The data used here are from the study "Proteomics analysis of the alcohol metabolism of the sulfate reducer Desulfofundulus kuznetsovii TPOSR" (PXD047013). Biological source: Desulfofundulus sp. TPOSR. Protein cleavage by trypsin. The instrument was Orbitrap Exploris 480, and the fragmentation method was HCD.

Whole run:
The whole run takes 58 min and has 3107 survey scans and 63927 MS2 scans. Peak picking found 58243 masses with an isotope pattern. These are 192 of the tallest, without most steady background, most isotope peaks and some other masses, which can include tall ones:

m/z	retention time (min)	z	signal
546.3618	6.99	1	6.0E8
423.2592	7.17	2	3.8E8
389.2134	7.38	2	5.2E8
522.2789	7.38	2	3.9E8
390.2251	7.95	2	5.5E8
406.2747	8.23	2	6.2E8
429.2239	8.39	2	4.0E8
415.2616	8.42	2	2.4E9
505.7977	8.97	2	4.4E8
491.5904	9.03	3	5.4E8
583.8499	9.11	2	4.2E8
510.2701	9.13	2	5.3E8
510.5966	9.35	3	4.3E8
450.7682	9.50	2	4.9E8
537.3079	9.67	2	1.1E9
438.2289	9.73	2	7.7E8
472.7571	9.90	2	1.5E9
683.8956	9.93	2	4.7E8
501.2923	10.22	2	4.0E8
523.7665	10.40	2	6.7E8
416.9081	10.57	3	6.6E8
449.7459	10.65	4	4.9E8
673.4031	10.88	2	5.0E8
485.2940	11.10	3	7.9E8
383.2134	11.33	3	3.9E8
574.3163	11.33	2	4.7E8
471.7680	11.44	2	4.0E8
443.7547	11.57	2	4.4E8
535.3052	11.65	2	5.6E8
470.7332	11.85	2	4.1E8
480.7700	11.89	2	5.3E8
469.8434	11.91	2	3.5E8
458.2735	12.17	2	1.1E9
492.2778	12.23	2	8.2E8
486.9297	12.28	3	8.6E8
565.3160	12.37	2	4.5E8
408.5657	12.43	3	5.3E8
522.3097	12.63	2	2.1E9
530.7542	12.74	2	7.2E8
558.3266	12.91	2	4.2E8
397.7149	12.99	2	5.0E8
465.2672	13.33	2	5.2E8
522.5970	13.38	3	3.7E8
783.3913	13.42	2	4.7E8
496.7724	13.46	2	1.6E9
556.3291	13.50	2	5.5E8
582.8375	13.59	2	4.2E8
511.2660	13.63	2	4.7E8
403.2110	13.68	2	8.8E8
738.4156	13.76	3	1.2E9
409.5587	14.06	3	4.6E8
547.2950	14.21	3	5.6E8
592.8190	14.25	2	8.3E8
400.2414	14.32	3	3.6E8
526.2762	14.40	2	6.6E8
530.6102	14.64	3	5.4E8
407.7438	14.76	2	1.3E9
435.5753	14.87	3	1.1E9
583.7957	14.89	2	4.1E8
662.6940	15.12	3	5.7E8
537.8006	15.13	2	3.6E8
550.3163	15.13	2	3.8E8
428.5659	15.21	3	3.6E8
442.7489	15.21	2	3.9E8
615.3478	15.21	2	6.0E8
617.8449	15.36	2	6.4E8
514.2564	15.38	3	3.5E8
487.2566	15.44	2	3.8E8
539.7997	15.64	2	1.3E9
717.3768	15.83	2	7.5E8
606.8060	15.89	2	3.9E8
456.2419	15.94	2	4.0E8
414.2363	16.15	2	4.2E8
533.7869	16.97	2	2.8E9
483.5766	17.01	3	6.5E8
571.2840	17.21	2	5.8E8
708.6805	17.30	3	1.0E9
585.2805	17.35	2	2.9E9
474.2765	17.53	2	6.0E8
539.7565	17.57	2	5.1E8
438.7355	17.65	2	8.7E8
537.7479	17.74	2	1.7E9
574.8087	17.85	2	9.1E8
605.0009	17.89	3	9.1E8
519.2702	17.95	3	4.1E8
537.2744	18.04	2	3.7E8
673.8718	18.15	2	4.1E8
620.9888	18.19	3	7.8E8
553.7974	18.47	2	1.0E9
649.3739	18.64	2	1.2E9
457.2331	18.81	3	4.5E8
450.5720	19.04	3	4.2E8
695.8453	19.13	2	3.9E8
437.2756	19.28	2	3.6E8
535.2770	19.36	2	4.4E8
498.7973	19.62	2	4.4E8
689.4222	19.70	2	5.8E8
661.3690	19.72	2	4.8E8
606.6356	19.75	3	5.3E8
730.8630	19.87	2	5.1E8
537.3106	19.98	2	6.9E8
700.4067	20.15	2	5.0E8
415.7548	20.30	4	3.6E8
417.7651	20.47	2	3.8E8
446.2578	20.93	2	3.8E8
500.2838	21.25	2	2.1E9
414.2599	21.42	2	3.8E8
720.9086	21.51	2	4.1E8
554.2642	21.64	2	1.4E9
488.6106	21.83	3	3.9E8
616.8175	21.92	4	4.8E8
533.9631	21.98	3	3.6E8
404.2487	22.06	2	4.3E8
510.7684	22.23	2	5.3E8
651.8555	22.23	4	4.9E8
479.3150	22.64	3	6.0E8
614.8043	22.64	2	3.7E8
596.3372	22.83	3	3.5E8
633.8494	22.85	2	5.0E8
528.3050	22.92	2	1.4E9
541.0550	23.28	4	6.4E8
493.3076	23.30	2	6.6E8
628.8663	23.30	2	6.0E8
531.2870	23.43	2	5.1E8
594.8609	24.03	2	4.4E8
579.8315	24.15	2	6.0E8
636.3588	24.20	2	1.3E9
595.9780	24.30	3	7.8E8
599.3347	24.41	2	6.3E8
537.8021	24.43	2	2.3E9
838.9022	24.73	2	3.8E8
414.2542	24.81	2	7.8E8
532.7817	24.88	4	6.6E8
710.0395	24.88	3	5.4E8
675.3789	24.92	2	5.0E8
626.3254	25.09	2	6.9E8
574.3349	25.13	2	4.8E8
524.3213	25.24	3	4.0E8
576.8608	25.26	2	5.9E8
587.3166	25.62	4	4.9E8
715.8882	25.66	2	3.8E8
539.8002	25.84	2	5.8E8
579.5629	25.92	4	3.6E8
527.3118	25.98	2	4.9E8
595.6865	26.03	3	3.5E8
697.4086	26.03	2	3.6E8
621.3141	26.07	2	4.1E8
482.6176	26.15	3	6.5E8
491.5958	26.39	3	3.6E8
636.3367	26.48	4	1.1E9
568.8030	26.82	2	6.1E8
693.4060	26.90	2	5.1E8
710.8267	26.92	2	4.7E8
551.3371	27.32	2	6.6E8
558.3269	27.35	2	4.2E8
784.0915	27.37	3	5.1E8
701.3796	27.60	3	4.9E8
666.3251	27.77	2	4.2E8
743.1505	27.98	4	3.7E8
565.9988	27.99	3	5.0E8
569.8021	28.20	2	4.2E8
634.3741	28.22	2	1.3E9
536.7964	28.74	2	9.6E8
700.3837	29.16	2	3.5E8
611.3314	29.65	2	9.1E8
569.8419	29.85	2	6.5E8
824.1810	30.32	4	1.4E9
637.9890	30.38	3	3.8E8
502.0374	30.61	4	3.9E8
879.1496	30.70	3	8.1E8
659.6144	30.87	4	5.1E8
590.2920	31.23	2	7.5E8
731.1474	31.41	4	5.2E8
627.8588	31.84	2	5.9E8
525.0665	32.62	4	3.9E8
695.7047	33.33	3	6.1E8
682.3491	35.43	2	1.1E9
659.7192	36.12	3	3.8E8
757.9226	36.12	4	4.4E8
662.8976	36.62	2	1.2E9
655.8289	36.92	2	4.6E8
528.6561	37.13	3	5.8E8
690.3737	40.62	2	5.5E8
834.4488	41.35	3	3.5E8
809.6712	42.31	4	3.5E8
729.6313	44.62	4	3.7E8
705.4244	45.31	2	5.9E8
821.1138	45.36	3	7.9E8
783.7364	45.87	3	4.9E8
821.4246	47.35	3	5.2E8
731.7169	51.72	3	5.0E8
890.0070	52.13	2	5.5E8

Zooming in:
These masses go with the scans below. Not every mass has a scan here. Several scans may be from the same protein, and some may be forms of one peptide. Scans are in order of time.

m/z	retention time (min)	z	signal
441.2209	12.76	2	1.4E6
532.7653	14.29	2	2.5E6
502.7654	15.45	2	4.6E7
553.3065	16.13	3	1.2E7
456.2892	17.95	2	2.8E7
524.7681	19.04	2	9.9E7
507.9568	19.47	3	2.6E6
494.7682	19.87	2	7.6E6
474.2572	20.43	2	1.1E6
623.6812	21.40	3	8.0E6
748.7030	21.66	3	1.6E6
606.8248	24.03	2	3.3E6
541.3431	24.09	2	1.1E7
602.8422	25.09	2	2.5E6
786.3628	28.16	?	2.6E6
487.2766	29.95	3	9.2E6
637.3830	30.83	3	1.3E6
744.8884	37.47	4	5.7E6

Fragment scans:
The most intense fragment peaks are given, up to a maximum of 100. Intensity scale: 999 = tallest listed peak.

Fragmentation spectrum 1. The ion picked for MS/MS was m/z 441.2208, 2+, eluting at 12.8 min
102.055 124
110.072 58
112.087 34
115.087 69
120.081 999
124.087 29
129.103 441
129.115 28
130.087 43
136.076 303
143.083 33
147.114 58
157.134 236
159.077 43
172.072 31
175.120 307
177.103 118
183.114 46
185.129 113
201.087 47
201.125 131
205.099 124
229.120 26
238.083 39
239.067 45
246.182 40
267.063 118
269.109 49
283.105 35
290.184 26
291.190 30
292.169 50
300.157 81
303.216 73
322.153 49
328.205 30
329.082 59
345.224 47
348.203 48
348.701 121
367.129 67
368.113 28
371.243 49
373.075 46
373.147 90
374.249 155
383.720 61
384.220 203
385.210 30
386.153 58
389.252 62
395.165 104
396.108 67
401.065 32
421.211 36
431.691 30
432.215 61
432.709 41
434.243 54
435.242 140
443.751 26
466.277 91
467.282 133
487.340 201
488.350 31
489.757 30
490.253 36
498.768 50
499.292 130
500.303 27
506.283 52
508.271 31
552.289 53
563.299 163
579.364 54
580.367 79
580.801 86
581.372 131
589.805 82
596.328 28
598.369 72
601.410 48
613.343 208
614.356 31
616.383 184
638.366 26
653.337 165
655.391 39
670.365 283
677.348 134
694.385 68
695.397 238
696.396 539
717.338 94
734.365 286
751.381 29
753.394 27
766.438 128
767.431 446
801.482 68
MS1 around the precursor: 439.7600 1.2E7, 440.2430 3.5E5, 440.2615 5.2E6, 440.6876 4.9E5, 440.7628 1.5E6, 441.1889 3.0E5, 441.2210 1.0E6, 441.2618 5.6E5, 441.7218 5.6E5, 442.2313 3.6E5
Fragment assignments: 175.120: y1 +R, 322.153: y2 +M(ox), 435.242: y3 +I, 506.283: y4 +A, 563.299: y5 +G, 677.348: y6 +N, 734.365: y7 +G, 205.099: b2 +FG, 371.243: y3-CH4SO, 613.343: y6-CH4SO, 670.365: y7-CH4SO, 717.338: y7-NH3, 177.103: a2, 432.215: precursor-H2O++, 432.709: precursor-NH3++, 112.087: immonium R-NH3, 120.081: immonium F, 129.115: immonium R
Sequences that fit:
1. FGNGAIM(ox)R	high

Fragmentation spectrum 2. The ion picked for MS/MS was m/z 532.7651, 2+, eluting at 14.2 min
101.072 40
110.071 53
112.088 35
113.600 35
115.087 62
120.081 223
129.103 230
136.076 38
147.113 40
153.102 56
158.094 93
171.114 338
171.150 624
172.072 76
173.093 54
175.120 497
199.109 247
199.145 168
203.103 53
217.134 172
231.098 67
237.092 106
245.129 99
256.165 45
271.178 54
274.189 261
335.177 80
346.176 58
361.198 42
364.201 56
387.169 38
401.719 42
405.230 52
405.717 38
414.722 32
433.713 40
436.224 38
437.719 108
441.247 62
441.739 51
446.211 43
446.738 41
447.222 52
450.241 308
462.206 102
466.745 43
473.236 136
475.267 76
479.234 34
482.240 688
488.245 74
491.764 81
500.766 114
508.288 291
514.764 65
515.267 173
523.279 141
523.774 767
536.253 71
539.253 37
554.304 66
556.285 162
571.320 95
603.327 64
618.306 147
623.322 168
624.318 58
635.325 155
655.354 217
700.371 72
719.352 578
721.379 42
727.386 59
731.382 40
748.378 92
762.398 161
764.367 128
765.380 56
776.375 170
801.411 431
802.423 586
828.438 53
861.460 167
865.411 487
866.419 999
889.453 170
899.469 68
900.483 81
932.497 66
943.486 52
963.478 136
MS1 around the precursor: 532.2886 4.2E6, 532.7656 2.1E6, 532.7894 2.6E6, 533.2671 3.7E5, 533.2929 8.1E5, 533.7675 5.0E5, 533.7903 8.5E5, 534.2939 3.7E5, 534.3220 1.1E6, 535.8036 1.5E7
Fragment assignments: 237.092: y2 +M(ox)A, 462.206: y4 +PQ, 618.306: y5 +R, 719.352: y6 +T, 866.419: y7 +F, 433.713: y7++, 963.478: y8 +P, 482.240: y8++, 199.109: b2 +TP, 346.176: b3 +F, 447.222: b4 +T, 603.327: b5 +R, 700.371: b6 +P, 828.438: b7 +Q, 414.722: b7++, 488.245: b8++ +M(ox), 173.093: y2-CH4SO, 554.304: y5-CH4SO, 655.354: y6-CH4SO, 802.423: y7-CH4SO, 899.469: y8-CH4SO, 450.241: y8-CH4SO++, 473.236: y8-H2O++, 405.717: b7-H2O++, 479.234: b8-H2O++, 171.114: a2, 500.766: precursor-CH4SO++, 727.386: internal PFTRPQ, 101.072: immonium Q, 112.088: immonium R-NH3, 120.081: immonium F
Sequences that fit:
1. TPFTRPQM(ox)A	high

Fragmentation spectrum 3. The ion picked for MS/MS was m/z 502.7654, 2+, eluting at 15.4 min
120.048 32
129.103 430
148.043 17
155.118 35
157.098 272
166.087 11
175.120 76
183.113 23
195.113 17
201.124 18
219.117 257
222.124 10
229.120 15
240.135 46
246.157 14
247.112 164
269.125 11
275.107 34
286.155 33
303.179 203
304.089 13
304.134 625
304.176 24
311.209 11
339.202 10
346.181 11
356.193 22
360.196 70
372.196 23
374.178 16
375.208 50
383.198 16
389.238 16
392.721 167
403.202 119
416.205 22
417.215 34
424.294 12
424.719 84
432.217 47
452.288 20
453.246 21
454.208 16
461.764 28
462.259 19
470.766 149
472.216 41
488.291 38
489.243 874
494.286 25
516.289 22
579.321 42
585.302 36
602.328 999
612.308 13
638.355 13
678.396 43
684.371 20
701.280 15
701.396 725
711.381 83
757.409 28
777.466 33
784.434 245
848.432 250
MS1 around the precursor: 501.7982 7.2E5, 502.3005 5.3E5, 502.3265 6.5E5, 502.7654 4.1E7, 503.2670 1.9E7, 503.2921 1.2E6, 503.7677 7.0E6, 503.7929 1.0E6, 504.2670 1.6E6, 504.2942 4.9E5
Fragment assignments: 175.120: y1 +R, 303.179: y2 +Q, 432.217: y3 +E, 489.243: y4 +G, 602.328: y5 +L, 701.396: y6 +V, 848.432: y7 +M(ox), 424.719: y7++, 157.098: b2 +GV, 304.134: b3 +M(ox), 403.202: b4 +V, 516.289: b5 +L, 286.155: y2-NH3, 472.216: y4-NH3, 585.302: y5-NH3, 684.371: y6-NH3, 784.434: y7-CH4SO, 392.721: y7-CH4SO++, 416.205: y7-NH3++, 240.135: b3-CH4SO, 339.202: b4-CH4SO, 452.288: b5-CH4SO, 638.355: b7-CH4SO, 129.103: a2, 375.208: a4, 488.291: a5, 470.766: precursor-CH4SO++, 219.117: internal VM(ox)-CO, 247.112: internal VM(ox), 346.181: internal VM(ox)V, 360.196: internal M(ox)VL, 417.215: internal M(ox)VLG
Sequences that fit:
1. GVM(ox)VLGEQR	high

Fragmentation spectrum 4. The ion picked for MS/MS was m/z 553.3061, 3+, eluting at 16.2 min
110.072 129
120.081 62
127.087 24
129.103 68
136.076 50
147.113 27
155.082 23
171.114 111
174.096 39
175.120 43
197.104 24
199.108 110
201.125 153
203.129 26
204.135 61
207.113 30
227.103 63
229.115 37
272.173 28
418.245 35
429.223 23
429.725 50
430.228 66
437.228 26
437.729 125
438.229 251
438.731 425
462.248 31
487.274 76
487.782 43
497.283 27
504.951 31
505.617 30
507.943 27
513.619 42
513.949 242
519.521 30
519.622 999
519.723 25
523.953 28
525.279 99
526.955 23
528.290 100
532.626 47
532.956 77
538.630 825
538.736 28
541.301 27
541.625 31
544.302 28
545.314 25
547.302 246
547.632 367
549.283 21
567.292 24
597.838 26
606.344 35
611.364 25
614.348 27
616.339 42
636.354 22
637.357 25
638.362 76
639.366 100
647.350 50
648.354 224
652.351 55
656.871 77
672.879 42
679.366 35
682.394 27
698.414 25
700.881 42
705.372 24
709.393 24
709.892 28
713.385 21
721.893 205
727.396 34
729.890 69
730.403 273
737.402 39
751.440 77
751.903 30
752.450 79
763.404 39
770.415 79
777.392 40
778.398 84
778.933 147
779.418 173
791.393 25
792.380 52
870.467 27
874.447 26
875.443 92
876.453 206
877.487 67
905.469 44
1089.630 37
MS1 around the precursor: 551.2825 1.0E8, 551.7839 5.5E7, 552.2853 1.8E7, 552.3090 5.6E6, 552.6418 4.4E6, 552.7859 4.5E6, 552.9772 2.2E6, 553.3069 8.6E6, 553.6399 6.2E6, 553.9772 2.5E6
Against scan 2, this peptide measures about 593.38 Da heavier. Shared peaks include that scan's b2. Moved by the same mass, divided by the ion's charge: scan 2's y7++ to 730.403 (y12++ here), y8++ to 778.933 (y13++ here).
Fragment assignments: 175.120: y1 +R, 272.173: y2 +P, 528.290: y9++, 606.344: y10++ +R, 656.871: y11++ +T, 730.403: y12++ +F, 487.274: y12+++, 778.933: y13++ +P, 519.622: y13+++, 199.108: b2 +TP, 611.364: y5-NH3, 682.394: y6-NH3, 597.838: y10-NH3++, 648.354: y11-NH3++, 721.893: y12-NH3++, 770.415: y13-NH3++, 171.114: a2, 547.302: precursor-H2O+++, 547.632: precursor-NH3+++, 727.396: internal PFTRPQ, 120.081: immonium F
Sequences that fit:
1. TPFTRPQMATVRPR	high
Probably co-isolated: GRPVDLIISHHPEGK (3+), giving 147.113: y1, 204.135: y2, 430.228: y4, 525.279: b5, 567.292: y5, 638.362: b6

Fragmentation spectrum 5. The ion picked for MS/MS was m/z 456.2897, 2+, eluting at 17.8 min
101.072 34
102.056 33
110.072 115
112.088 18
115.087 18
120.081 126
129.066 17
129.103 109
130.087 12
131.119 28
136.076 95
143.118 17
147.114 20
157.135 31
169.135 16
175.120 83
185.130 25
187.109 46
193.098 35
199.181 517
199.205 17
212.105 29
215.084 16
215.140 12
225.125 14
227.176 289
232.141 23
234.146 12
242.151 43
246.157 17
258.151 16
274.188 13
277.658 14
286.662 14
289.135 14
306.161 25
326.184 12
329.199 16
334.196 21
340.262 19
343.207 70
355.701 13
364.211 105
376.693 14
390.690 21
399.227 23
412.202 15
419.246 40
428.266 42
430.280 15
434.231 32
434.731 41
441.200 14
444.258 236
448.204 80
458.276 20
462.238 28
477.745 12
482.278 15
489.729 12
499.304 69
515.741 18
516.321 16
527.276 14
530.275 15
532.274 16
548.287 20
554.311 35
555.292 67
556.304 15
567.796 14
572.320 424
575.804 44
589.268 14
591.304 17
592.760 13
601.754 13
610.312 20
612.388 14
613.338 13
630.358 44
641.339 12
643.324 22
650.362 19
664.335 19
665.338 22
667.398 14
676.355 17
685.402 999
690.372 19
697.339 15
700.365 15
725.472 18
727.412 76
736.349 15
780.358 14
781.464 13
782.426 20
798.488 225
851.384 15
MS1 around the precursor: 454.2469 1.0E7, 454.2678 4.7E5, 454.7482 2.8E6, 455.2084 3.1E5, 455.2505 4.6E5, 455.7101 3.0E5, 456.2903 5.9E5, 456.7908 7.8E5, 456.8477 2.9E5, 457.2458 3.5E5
Fragment assignments: 187.109: y2 +PA, 343.207: y3 +R, 444.258: y4 +T, 572.320: y5 +Q, 286.662: y5++, 685.402: y6 +L, 798.488: y7 +L, 227.176: b2 +IL, 340.262: b3 +L, 725.472: b6 +QTR, 326.184: y3-NH3, 554.311: y5-H2O, 555.292: y5-NH3, 277.658: y5-H2O++, 667.398: y6-H2O, 334.196: y6-H2O++, 781.464: y7-NH3, 199.181: a2, 242.151: internal LQ, 499.304: internal LQTR, 101.072: immonium Q, 112.088: immonium R-NH3
Sequences that fit:
1. ILLQTRPA	high

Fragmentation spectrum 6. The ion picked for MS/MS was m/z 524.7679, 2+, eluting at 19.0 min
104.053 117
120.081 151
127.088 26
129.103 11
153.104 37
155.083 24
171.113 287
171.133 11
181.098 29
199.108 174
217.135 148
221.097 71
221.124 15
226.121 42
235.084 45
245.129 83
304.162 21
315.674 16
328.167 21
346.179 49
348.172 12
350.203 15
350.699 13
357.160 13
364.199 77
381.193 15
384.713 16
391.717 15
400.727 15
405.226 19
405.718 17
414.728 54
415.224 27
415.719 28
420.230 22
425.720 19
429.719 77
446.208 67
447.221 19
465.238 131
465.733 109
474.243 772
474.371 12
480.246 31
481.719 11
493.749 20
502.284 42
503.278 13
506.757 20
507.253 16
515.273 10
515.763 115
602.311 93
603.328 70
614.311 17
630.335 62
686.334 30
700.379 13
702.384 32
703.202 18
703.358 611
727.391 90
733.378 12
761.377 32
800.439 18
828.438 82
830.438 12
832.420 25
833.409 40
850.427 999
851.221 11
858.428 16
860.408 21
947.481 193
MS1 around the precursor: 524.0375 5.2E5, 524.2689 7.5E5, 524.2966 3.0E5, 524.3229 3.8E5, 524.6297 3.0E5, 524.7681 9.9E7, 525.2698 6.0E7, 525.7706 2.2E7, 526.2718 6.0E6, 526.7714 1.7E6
Compared with scan 2, this peptide measures about 15.99 Da lighter. The peaks in common include that scan's b2, b3, b4, b5, b6, b7 and b7++. Moved by the same mass, divided by the ion's charge: that scan's b8++ to 480.246, y2 to 221.097, y4 to 446.208, y5 to 602.311, y6 to 703.358.
Fragment assignments: 221.097: y2 +MA, 446.208: y4 +PQ, 602.311: y5 +R, 703.358: y6 +T, 850.427: y7 +F, 425.720: y7++, 947.481: y8 +P, 474.243: y8++, 199.108: b2 +TP, 346.179: b3 +F, 447.221: b4 +T, 603.328: b5 +R, 700.379: b6 +P, 350.699: b6++, 828.438: b7 +Q, 414.728: b7++, 480.246: b8++ +M, 686.334: y6-NH3, 832.420: y7-H2O, 833.409: y7-NH3, 465.238: y8-H2O++, 465.733: y8-NH3++, 181.098: b2-H2O, 328.167: b3-H2O, 405.718: b7-H2O++, 171.113: a2, 515.763: precursor-H2O++, 217.135: internal PF-CO, 226.121: internal PQ, 245.129: internal PF, 357.160: internal PQM, 405.226: internal FTR, 727.391: internal PFTRPQ, 104.053: immonium M, 120.081: immonium F
Sequences that fit:
1. TPFTRPQMA	high

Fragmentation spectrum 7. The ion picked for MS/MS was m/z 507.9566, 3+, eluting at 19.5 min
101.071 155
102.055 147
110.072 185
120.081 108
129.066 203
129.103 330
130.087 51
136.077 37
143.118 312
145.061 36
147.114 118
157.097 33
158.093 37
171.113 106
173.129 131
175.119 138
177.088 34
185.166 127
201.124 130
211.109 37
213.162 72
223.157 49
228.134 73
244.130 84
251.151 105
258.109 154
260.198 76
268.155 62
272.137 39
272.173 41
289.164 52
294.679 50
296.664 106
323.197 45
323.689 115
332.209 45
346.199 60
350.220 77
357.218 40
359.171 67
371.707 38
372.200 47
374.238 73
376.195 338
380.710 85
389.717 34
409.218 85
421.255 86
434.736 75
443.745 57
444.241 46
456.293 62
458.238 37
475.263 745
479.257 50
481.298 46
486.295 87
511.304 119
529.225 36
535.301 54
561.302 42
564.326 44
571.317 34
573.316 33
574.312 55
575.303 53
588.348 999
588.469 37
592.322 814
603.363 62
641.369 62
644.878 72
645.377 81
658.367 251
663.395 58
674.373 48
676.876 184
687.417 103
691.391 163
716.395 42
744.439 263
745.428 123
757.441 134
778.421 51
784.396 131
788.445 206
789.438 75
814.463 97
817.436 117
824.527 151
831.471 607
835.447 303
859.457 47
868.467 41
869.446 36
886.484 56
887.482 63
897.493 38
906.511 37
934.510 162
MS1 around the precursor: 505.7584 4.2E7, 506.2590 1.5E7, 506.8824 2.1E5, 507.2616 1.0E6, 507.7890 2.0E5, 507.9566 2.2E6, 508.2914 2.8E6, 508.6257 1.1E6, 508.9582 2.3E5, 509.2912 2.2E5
Fragment assignments: 175.119: y1 +R, 289.164: y2 +N, 376.195: y3 +S, 475.263: y4 +V, 588.348: y5 +I, 294.679: y5++, 687.417: y6 +V, 744.439: y7 +G, 831.471: y8 +S, 251.151: b2 +HL, 350.220: b3 +V, 421.255: b4 +A, 535.301: b5 +N, 268.155: b5++, 592.322: b6 +G, 296.664: b6++, 691.391: b7 +V, 346.199: b7++, 778.421: b8 +S, 389.717: b8++, 835.447: b9 +G, 934.510: b10 +V, 674.373: b14++, 158.093: y1-NH3, 272.137: y2-NH3, 359.171: y3-NH3, 458.238: y4-NH3, 571.317: y5-NH3, 332.209: b3-H2O, 574.312: b6-H2O, 380.710: b8-H2O++, 817.436: b9-H2O, 409.218: b9-H2O++, 223.157: a2, 564.326: a6, 663.395: a7, 129.103: internal GV-CO, 143.118: internal VA-CO, 145.061: internal SG, 157.097: internal GV, 171.113: internal VA, 185.166: internal LV-CO, 213.162: internal LV, 244.130: internal GVS, 110.072: immonium H
Sequences that fit:
1. HLVANGVSGVIVSNR	high

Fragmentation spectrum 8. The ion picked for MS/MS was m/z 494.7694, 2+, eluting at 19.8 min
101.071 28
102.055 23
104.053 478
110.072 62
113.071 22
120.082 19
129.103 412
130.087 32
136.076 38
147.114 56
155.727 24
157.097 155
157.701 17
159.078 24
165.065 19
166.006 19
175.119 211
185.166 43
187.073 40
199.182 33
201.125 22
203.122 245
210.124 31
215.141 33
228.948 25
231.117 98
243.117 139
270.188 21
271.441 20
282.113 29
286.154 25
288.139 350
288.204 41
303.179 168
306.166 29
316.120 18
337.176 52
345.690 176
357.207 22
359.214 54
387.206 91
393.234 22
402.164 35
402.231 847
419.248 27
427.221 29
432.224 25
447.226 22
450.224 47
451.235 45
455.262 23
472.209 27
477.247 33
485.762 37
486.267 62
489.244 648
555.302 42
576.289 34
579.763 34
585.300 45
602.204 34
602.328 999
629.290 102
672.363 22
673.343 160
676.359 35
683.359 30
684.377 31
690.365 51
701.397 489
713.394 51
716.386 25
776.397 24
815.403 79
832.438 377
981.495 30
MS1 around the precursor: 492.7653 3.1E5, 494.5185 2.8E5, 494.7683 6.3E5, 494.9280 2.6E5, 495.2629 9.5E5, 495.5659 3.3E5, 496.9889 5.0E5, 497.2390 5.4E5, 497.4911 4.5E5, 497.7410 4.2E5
Compared with scan 3, the neutral mass is about 15.99 Da lighter. Shared peaks include that scan's b2, y1, y2, y3, y4, y5 and y6. Moved by the same mass: scan 3's b3 to 288.139, b4 to 387.206, y7 to 832.438.
Fragment assignments: 175.119: y1 +R, 303.179: y2 +Q, 432.224: y3 +E, 489.244: y4 +G, 602.328: y5 +L, 701.397: y6 +V, 832.438: y7 +M, 157.097: b2 +GV, 288.139: b3 +M, 387.206: b4 +V, 286.154: y2-NH3, 585.300: y5-NH3, 684.377: y6-NH3, 129.103: a2, 359.214: a4, 485.762: precursor-H2O++, 159.078: internal GE-CO, 187.073: internal GE, 203.122: internal VM-CO, 231.117: internal VM, 101.071: immonium Q, 102.055: immonium E, 104.053: immonium M
Sequences that fit:
1. GVMVLGEQR	high

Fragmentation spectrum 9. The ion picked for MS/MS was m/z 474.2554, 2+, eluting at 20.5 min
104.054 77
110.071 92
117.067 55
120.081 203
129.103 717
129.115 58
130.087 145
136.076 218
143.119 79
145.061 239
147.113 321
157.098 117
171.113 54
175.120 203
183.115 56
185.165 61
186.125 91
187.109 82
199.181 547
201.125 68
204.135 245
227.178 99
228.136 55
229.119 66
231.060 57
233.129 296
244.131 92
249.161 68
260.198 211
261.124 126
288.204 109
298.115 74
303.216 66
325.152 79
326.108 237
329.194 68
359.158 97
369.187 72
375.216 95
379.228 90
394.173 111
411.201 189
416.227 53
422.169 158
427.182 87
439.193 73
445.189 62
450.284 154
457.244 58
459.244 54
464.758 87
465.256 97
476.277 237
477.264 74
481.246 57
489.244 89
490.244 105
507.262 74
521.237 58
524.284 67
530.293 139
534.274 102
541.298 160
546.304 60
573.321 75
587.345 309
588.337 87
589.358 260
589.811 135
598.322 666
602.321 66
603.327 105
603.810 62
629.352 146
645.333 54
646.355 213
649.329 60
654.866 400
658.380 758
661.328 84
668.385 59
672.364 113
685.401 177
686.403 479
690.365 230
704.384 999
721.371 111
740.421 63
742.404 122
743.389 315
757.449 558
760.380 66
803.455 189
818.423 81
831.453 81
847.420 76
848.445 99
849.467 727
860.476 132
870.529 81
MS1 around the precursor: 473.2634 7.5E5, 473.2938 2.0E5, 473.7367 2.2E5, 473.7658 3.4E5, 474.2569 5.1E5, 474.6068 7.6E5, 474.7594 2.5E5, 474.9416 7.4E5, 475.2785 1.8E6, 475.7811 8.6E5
Fragment assignments: 147.113: y1 +K, 260.198: y2 +I, 476.277: y4 +SE, 589.358: y5 +I, 704.384: y6 +D, 803.455: y7 +V, 860.476: y8 +G, 145.061: b2 +SG, 244.131: b3 +V, 359.158: b4 +D, 129.103: y1-H2O, 130.087: y1-NH3, 459.244: y4-NH3, 117.067: a2, 465.256: precursor-H2O++
Sequences that fit:
1. SGVDISEIK	fairly high

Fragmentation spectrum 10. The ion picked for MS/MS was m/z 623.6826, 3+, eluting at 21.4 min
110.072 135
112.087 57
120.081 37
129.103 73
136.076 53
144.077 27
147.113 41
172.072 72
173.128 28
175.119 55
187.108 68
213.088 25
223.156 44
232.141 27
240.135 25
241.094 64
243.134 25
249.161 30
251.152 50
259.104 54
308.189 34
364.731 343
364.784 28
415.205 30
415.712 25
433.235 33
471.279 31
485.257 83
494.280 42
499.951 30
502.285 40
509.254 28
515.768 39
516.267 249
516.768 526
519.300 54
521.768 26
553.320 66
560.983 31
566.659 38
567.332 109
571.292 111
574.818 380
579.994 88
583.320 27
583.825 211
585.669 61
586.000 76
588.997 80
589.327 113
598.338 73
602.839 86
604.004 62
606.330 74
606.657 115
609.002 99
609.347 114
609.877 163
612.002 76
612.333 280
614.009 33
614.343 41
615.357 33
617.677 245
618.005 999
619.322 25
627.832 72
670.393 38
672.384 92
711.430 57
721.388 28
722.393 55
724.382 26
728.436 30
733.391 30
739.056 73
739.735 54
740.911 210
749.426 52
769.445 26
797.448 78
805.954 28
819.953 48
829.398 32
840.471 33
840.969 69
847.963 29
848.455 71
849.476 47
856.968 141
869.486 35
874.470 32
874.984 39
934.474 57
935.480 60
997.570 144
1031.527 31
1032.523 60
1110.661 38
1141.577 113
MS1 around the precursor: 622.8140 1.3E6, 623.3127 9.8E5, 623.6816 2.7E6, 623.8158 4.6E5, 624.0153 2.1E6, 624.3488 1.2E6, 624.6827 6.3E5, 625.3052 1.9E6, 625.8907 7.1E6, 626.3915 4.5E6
Fragment assignments: 175.119: y1 +R, 232.141: y2 +G, 502.285: y4 +NR, 308.189: y5++ +L, 364.731: y6++ +L, 602.839: y10++, 749.426: y12++ +HR, 849.476: y14++ +TV, 566.659: y14+++, 585.669: y15+++ +G, 172.072: b2 +NG, 509.254: b5 +TVH, 433.235: b8++ +RVT, 1141.577: b10 +FE, 571.292: b10++, 627.832: b11++ +L, 847.963: b15++, 485.257: y4-NH3, 243.134: y4-NH3++, 598.338: y5-NH3, 711.430: y6-NH3, 840.471: y7-NH3, 494.280: y8-NH3++, 672.384: y11-NH3++, 740.911: y12-NH3++, 840.969: y14-NH3++, 869.486: y15-NH3++, 619.322: b11-NH3++, 144.077: a2, 617.677: precursor-H2O+++, 618.005: precursor-NH3+++, 110.072: immonium H, 112.087: immonium R-NH3, 120.081: immonium F, 586.000: y15+++ isotope
Sequences that fit:
1. NGTVHRVTFELLNRGR	high

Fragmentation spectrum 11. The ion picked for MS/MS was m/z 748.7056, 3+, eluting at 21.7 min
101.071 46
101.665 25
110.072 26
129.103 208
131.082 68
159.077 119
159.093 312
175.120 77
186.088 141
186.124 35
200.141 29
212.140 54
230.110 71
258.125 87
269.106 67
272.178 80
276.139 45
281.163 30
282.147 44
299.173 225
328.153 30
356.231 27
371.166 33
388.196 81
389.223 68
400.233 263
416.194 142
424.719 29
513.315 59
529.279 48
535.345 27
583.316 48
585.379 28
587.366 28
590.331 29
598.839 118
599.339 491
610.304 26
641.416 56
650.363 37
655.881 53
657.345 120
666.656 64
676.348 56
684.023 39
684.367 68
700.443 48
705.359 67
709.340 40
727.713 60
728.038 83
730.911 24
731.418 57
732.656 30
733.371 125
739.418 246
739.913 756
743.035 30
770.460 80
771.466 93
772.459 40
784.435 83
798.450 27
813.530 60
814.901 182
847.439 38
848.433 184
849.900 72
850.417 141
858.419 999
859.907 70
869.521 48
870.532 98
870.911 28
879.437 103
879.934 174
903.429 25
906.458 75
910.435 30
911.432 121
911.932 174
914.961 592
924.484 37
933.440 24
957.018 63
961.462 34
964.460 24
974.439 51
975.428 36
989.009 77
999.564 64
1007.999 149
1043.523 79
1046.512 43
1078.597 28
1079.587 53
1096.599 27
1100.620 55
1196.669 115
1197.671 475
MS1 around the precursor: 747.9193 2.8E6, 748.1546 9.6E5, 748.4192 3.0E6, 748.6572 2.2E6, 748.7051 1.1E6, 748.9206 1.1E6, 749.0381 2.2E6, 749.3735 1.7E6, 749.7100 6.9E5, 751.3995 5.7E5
Fragment assignments: 175.120: y1 +R, 583.316: y10++, 676.348: y12++ +GE, 733.371: y13++ +N, 814.901: y14++ +Y, 858.419: y15++ +S, 914.961: y16++ +I, 1007.999: y17++ +W, 1043.523: y18++ +A, 159.077: b2 +SA, 416.194: b4 +AW, 529.279: b5 +I, 849.900: y15-NH3++, 131.082: a2, 743.035: precursor-NH3+++, 299.173: internal LGQ, 101.071: immonium Q, 110.072: immonium H, 159.093: immonium W
Sequences that fit:
1. SAAWISYNGEHLGQGRENVR	fairly high

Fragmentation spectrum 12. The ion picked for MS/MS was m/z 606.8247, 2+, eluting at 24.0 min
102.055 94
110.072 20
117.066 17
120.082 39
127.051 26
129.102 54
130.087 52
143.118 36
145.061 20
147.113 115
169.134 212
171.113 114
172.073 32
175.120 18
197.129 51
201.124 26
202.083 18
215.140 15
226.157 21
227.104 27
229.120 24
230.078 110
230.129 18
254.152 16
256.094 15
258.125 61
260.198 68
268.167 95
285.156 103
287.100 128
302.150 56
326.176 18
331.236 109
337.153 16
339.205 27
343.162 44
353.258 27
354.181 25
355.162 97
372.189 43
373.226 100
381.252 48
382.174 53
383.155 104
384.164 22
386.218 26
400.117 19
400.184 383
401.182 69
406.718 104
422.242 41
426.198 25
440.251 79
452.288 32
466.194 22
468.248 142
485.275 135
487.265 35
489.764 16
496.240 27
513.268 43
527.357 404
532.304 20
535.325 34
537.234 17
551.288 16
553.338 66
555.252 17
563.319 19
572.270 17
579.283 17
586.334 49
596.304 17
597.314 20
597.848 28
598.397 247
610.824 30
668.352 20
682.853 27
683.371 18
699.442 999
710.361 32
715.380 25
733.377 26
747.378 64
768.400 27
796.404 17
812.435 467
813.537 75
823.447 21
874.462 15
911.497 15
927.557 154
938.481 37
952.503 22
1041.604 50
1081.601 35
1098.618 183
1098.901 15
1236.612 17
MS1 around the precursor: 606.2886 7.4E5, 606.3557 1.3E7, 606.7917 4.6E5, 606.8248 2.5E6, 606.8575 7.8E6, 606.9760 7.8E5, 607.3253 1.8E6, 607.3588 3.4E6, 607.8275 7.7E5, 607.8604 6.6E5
Fragment assignments: 175.120: y1 +R, 386.218: y4 +PGG, 487.265: y5 +T, 586.334: y6 +V, 715.380: y7 +E, 812.435: y8 +P, 406.718: y8++, 911.497: y9 +V, 302.150: b3 +FGP, 285.156: y6-NH3++, 102.055: immonium E, 120.082: immonium F
Sequences that fit:
1. FGPVPEVTPGGR	fairly high

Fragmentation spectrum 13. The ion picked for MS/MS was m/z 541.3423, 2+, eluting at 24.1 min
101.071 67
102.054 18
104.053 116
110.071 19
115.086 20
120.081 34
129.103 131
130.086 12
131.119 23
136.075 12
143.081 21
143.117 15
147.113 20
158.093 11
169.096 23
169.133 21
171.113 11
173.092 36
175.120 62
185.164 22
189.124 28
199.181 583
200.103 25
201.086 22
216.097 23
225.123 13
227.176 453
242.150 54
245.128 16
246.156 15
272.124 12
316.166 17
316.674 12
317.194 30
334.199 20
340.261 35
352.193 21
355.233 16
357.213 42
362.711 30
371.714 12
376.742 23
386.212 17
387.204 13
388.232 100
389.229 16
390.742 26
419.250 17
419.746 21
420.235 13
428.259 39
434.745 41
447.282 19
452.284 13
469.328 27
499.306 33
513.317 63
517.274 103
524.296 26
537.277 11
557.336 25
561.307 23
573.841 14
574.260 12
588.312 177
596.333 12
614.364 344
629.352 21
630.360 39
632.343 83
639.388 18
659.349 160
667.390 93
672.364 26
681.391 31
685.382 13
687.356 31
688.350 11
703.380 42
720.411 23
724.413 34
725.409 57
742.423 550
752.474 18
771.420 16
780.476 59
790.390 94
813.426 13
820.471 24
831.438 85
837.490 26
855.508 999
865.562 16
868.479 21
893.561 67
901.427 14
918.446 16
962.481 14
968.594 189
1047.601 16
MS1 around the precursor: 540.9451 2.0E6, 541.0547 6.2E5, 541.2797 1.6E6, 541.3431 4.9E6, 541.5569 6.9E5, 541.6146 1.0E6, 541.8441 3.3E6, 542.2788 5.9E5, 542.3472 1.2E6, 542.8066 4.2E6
Compared with scan 5, this peptide measures about 170.11 Da heavier. Recurring here: scan 5's b2 and b3. Shifted by that mass, divided by the ion's charge: scan 5's y2 to 357.213 (y4 here), y3 to 513.317 (y5 here), y4 to 614.364 (y6 here), y5 to 742.423 (y7 here), y5++ to 371.714 (y7++ here).
Fragment assignments: 189.124: y2 +IG, 357.213: y4 +PA, 513.317: y5 +R, 614.364: y6 +T, 742.423: y7 +Q, 371.714: y7++, 855.508: y8 +L, 428.259: y8++, 968.594: y9 +L, 227.176: b2 +IL, 340.261: b3 +L, 893.561: b8, 447.282: b8++, 171.113: y2-H2O, 242.150: y3-H2O, 724.413: y7-H2O, 362.711: y7-H2O++, 837.490: y8-H2O, 419.250: y8-H2O++, 419.746: y8-NH3++, 199.181: a2, 865.562: a8, 169.096: internal PA, 355.233: internal LLQ, 101.071: immonium Q
Sequences that fit:
1. ILLQTRPAIG	high

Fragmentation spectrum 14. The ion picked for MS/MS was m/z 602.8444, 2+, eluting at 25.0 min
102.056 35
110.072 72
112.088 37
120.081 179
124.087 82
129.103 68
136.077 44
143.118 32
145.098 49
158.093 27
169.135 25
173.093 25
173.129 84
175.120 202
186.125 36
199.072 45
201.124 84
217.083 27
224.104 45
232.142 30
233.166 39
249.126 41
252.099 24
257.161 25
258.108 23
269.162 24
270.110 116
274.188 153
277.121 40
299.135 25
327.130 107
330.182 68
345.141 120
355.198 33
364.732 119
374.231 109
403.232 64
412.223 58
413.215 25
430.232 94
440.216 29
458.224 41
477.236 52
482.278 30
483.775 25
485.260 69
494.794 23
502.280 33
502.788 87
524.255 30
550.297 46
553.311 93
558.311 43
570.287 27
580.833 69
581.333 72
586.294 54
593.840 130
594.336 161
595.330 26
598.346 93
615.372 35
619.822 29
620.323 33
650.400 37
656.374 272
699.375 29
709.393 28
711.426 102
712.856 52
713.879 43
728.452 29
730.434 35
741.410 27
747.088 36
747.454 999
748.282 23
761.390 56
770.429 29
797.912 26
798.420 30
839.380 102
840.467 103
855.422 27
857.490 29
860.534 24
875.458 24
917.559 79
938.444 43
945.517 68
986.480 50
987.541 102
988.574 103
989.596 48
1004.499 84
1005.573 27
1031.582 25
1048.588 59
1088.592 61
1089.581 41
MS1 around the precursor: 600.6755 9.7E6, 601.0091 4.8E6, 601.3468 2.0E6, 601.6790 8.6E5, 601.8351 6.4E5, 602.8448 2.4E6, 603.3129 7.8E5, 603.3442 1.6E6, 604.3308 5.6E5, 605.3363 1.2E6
Compared with scan 10, this peptide measures about 664.35 Da lighter. The peaks in common include that scan's y1, y2, y4 and y6++. Moved by the same mass: scan 10's b10 to 477.236 (b4 here).
Fragment assignments: 175.120: y1 +R, 232.142: y2 +G, 502.280: y4 +NR, 615.372: y5 +L, 728.452: y6 +L, 364.732: y6++, 857.490: y7 +E, 502.788: y8++ +F, 553.311: y9++ +T, 201.124: b2 +VT, 477.236: b4 +FE, 158.093: y1-NH3, 485.260: y4-NH3, 598.346: y5-NH3, 711.426: y6-NH3, 840.467: y7-NH3, 987.541: y8-NH3, 1088.592: y9-NH3, 330.182: b3-H2O, 173.129: a2, 593.840: precursor-H2O++, 594.336: precursor-NH3++, 102.056: immonium E, 112.088: immonium R-NH3, 120.081: immonium F
Sequences that fit:
1. VTFELLNRGR	high

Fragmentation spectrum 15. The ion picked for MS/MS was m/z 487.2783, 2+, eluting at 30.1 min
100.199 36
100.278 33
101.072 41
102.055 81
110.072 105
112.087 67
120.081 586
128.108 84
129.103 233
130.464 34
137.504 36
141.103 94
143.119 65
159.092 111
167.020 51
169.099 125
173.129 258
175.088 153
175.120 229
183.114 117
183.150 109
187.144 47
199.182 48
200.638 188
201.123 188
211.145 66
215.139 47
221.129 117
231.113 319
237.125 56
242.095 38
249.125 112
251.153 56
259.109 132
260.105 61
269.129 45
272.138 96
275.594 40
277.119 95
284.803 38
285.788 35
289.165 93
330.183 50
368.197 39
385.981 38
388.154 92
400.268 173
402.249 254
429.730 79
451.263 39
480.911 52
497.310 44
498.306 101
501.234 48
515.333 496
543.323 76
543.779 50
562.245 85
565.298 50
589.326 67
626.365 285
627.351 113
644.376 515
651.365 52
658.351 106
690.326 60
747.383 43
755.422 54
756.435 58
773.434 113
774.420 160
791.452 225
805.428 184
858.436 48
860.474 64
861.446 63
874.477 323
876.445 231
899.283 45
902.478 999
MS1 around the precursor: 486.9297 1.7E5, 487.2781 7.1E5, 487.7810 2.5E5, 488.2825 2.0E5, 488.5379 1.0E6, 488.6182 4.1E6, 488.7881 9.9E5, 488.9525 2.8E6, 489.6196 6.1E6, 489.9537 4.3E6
Fragment assignments: 175.120: y1 +R, 289.165: y2 +N, 402.249: y3 +L, 515.333: y4 +L, 644.376: y5 +E, 791.452: y6 +F, 874.477: y7 +T(-h2o), 183.114: b2 +VT(-h2o), 330.183: b3 +F, 272.138: y2-NH3, 498.306: y4-NH3, 626.365: y5-H2O, 627.351: y5-NH3, 773.434: y6-H2O, 774.420: y6-NH3, 102.055: immonium E, 112.087: immonium R-NH3, 120.081: immonium F
Sequences that fit:
1. VT(-h2o)FELLNR	medium
2. VTFE(-h2o)LLNR	very low
The doubt is over which residue is modified.

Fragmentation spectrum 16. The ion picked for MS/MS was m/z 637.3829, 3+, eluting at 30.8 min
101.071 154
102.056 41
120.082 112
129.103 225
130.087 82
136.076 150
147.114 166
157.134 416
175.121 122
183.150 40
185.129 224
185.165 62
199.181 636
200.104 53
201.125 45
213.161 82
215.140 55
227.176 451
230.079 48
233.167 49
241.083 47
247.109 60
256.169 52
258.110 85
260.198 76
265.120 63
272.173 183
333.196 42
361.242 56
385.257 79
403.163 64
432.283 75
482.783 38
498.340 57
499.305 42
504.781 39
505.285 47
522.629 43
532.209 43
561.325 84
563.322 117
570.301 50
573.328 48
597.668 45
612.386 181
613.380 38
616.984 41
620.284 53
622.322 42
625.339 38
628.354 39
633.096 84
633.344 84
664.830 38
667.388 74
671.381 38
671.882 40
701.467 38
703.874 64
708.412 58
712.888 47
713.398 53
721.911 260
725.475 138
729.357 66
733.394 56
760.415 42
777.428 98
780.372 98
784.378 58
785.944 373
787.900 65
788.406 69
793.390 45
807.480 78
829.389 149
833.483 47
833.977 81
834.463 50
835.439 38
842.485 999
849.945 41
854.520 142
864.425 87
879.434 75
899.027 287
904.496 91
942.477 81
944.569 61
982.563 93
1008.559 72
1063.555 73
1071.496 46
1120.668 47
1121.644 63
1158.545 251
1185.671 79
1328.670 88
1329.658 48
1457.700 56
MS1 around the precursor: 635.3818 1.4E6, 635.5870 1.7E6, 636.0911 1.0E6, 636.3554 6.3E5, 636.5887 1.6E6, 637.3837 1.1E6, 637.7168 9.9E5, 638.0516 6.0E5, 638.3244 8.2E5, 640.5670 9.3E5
Fragment assignments: -
Sequences that fit: unknown

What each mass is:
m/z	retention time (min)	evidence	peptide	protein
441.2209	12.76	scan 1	FGNGAIM(ox)R	recA
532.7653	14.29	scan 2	TPFTRPQM(ox)A	Electron transfer flavoprotein subunit alpha (A0A6N7ITJ9)
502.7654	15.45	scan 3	GVM(ox)VLGEQR	Electron transfer flavoprotein subunit alpha (A0A6N7ITJ9)
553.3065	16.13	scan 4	TPFTRPQMATVRPR	Electron transfer flavoprotein subunit alpha (A0A6N7ITJ9)
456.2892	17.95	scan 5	ILLQTRPA	Electron transfer flavoprotein subunit alpha (A0A6N7ITJ9)
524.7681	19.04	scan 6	TPFTRPQMA	Electron transfer flavoprotein subunit alpha (A0A6N7ITJ9)
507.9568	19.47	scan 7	HLVANGVSGVIVSNR	hemA
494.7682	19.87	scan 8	GVMVLGEQR	Electron transfer flavoprotein subunit alpha (A0A6N7ITJ9)
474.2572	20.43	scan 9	SGVDISEIK	hemA
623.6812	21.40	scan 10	NGTVHRVTFELLNRGR	Electron transfer flavoprotein subunit alpha (A0A6N7ITJ9)
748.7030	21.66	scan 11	SAAWISYNGEHLGQGRENVR	recA
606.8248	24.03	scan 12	FGPVPEVTPGGR	recA
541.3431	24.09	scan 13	ILLQTRPAIG	Electron transfer flavoprotein subunit alpha (A0A6N7ITJ9)
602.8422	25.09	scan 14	VTFELLNRGR	Electron transfer flavoprotein subunit alpha (A0A6N7ITJ9)
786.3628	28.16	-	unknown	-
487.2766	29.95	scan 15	VT(-h2o)FELLNR (site uncertain)	Electron transfer flavoprotein subunit alpha (A0A6N7ITJ9)
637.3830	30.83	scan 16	unknown	-
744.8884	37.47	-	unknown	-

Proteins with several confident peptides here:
- Scans 1, 11 and 12: 3 peptides of Protein RecA (recA, A0A1M6F0C9, Desulfofundulus thermosubterraneus). These scans cover residues 26-33, 209-220 and 294-313 of its 362 residues.
- Scans 2, 3, 4, 5, 6, 8, 10, 13, 14 and 15: 8 peptides of Electron transfer flavoprotein subunit alpha (GFC01_11550, A0A6N7ITJ9, Desulfofundulus thermobenzoicus). These scans cover residues 11-35, 138-147 and 156-169 of its 337 residues.
- Scans 7 and 9: 2 peptides of Glutamyl-tRNA reductase (hemA, A0A1M6L6Y1, Desulfofundulus thermosubterraneus). These scans cover residues 77-85 and 200-214 of its 441 residues.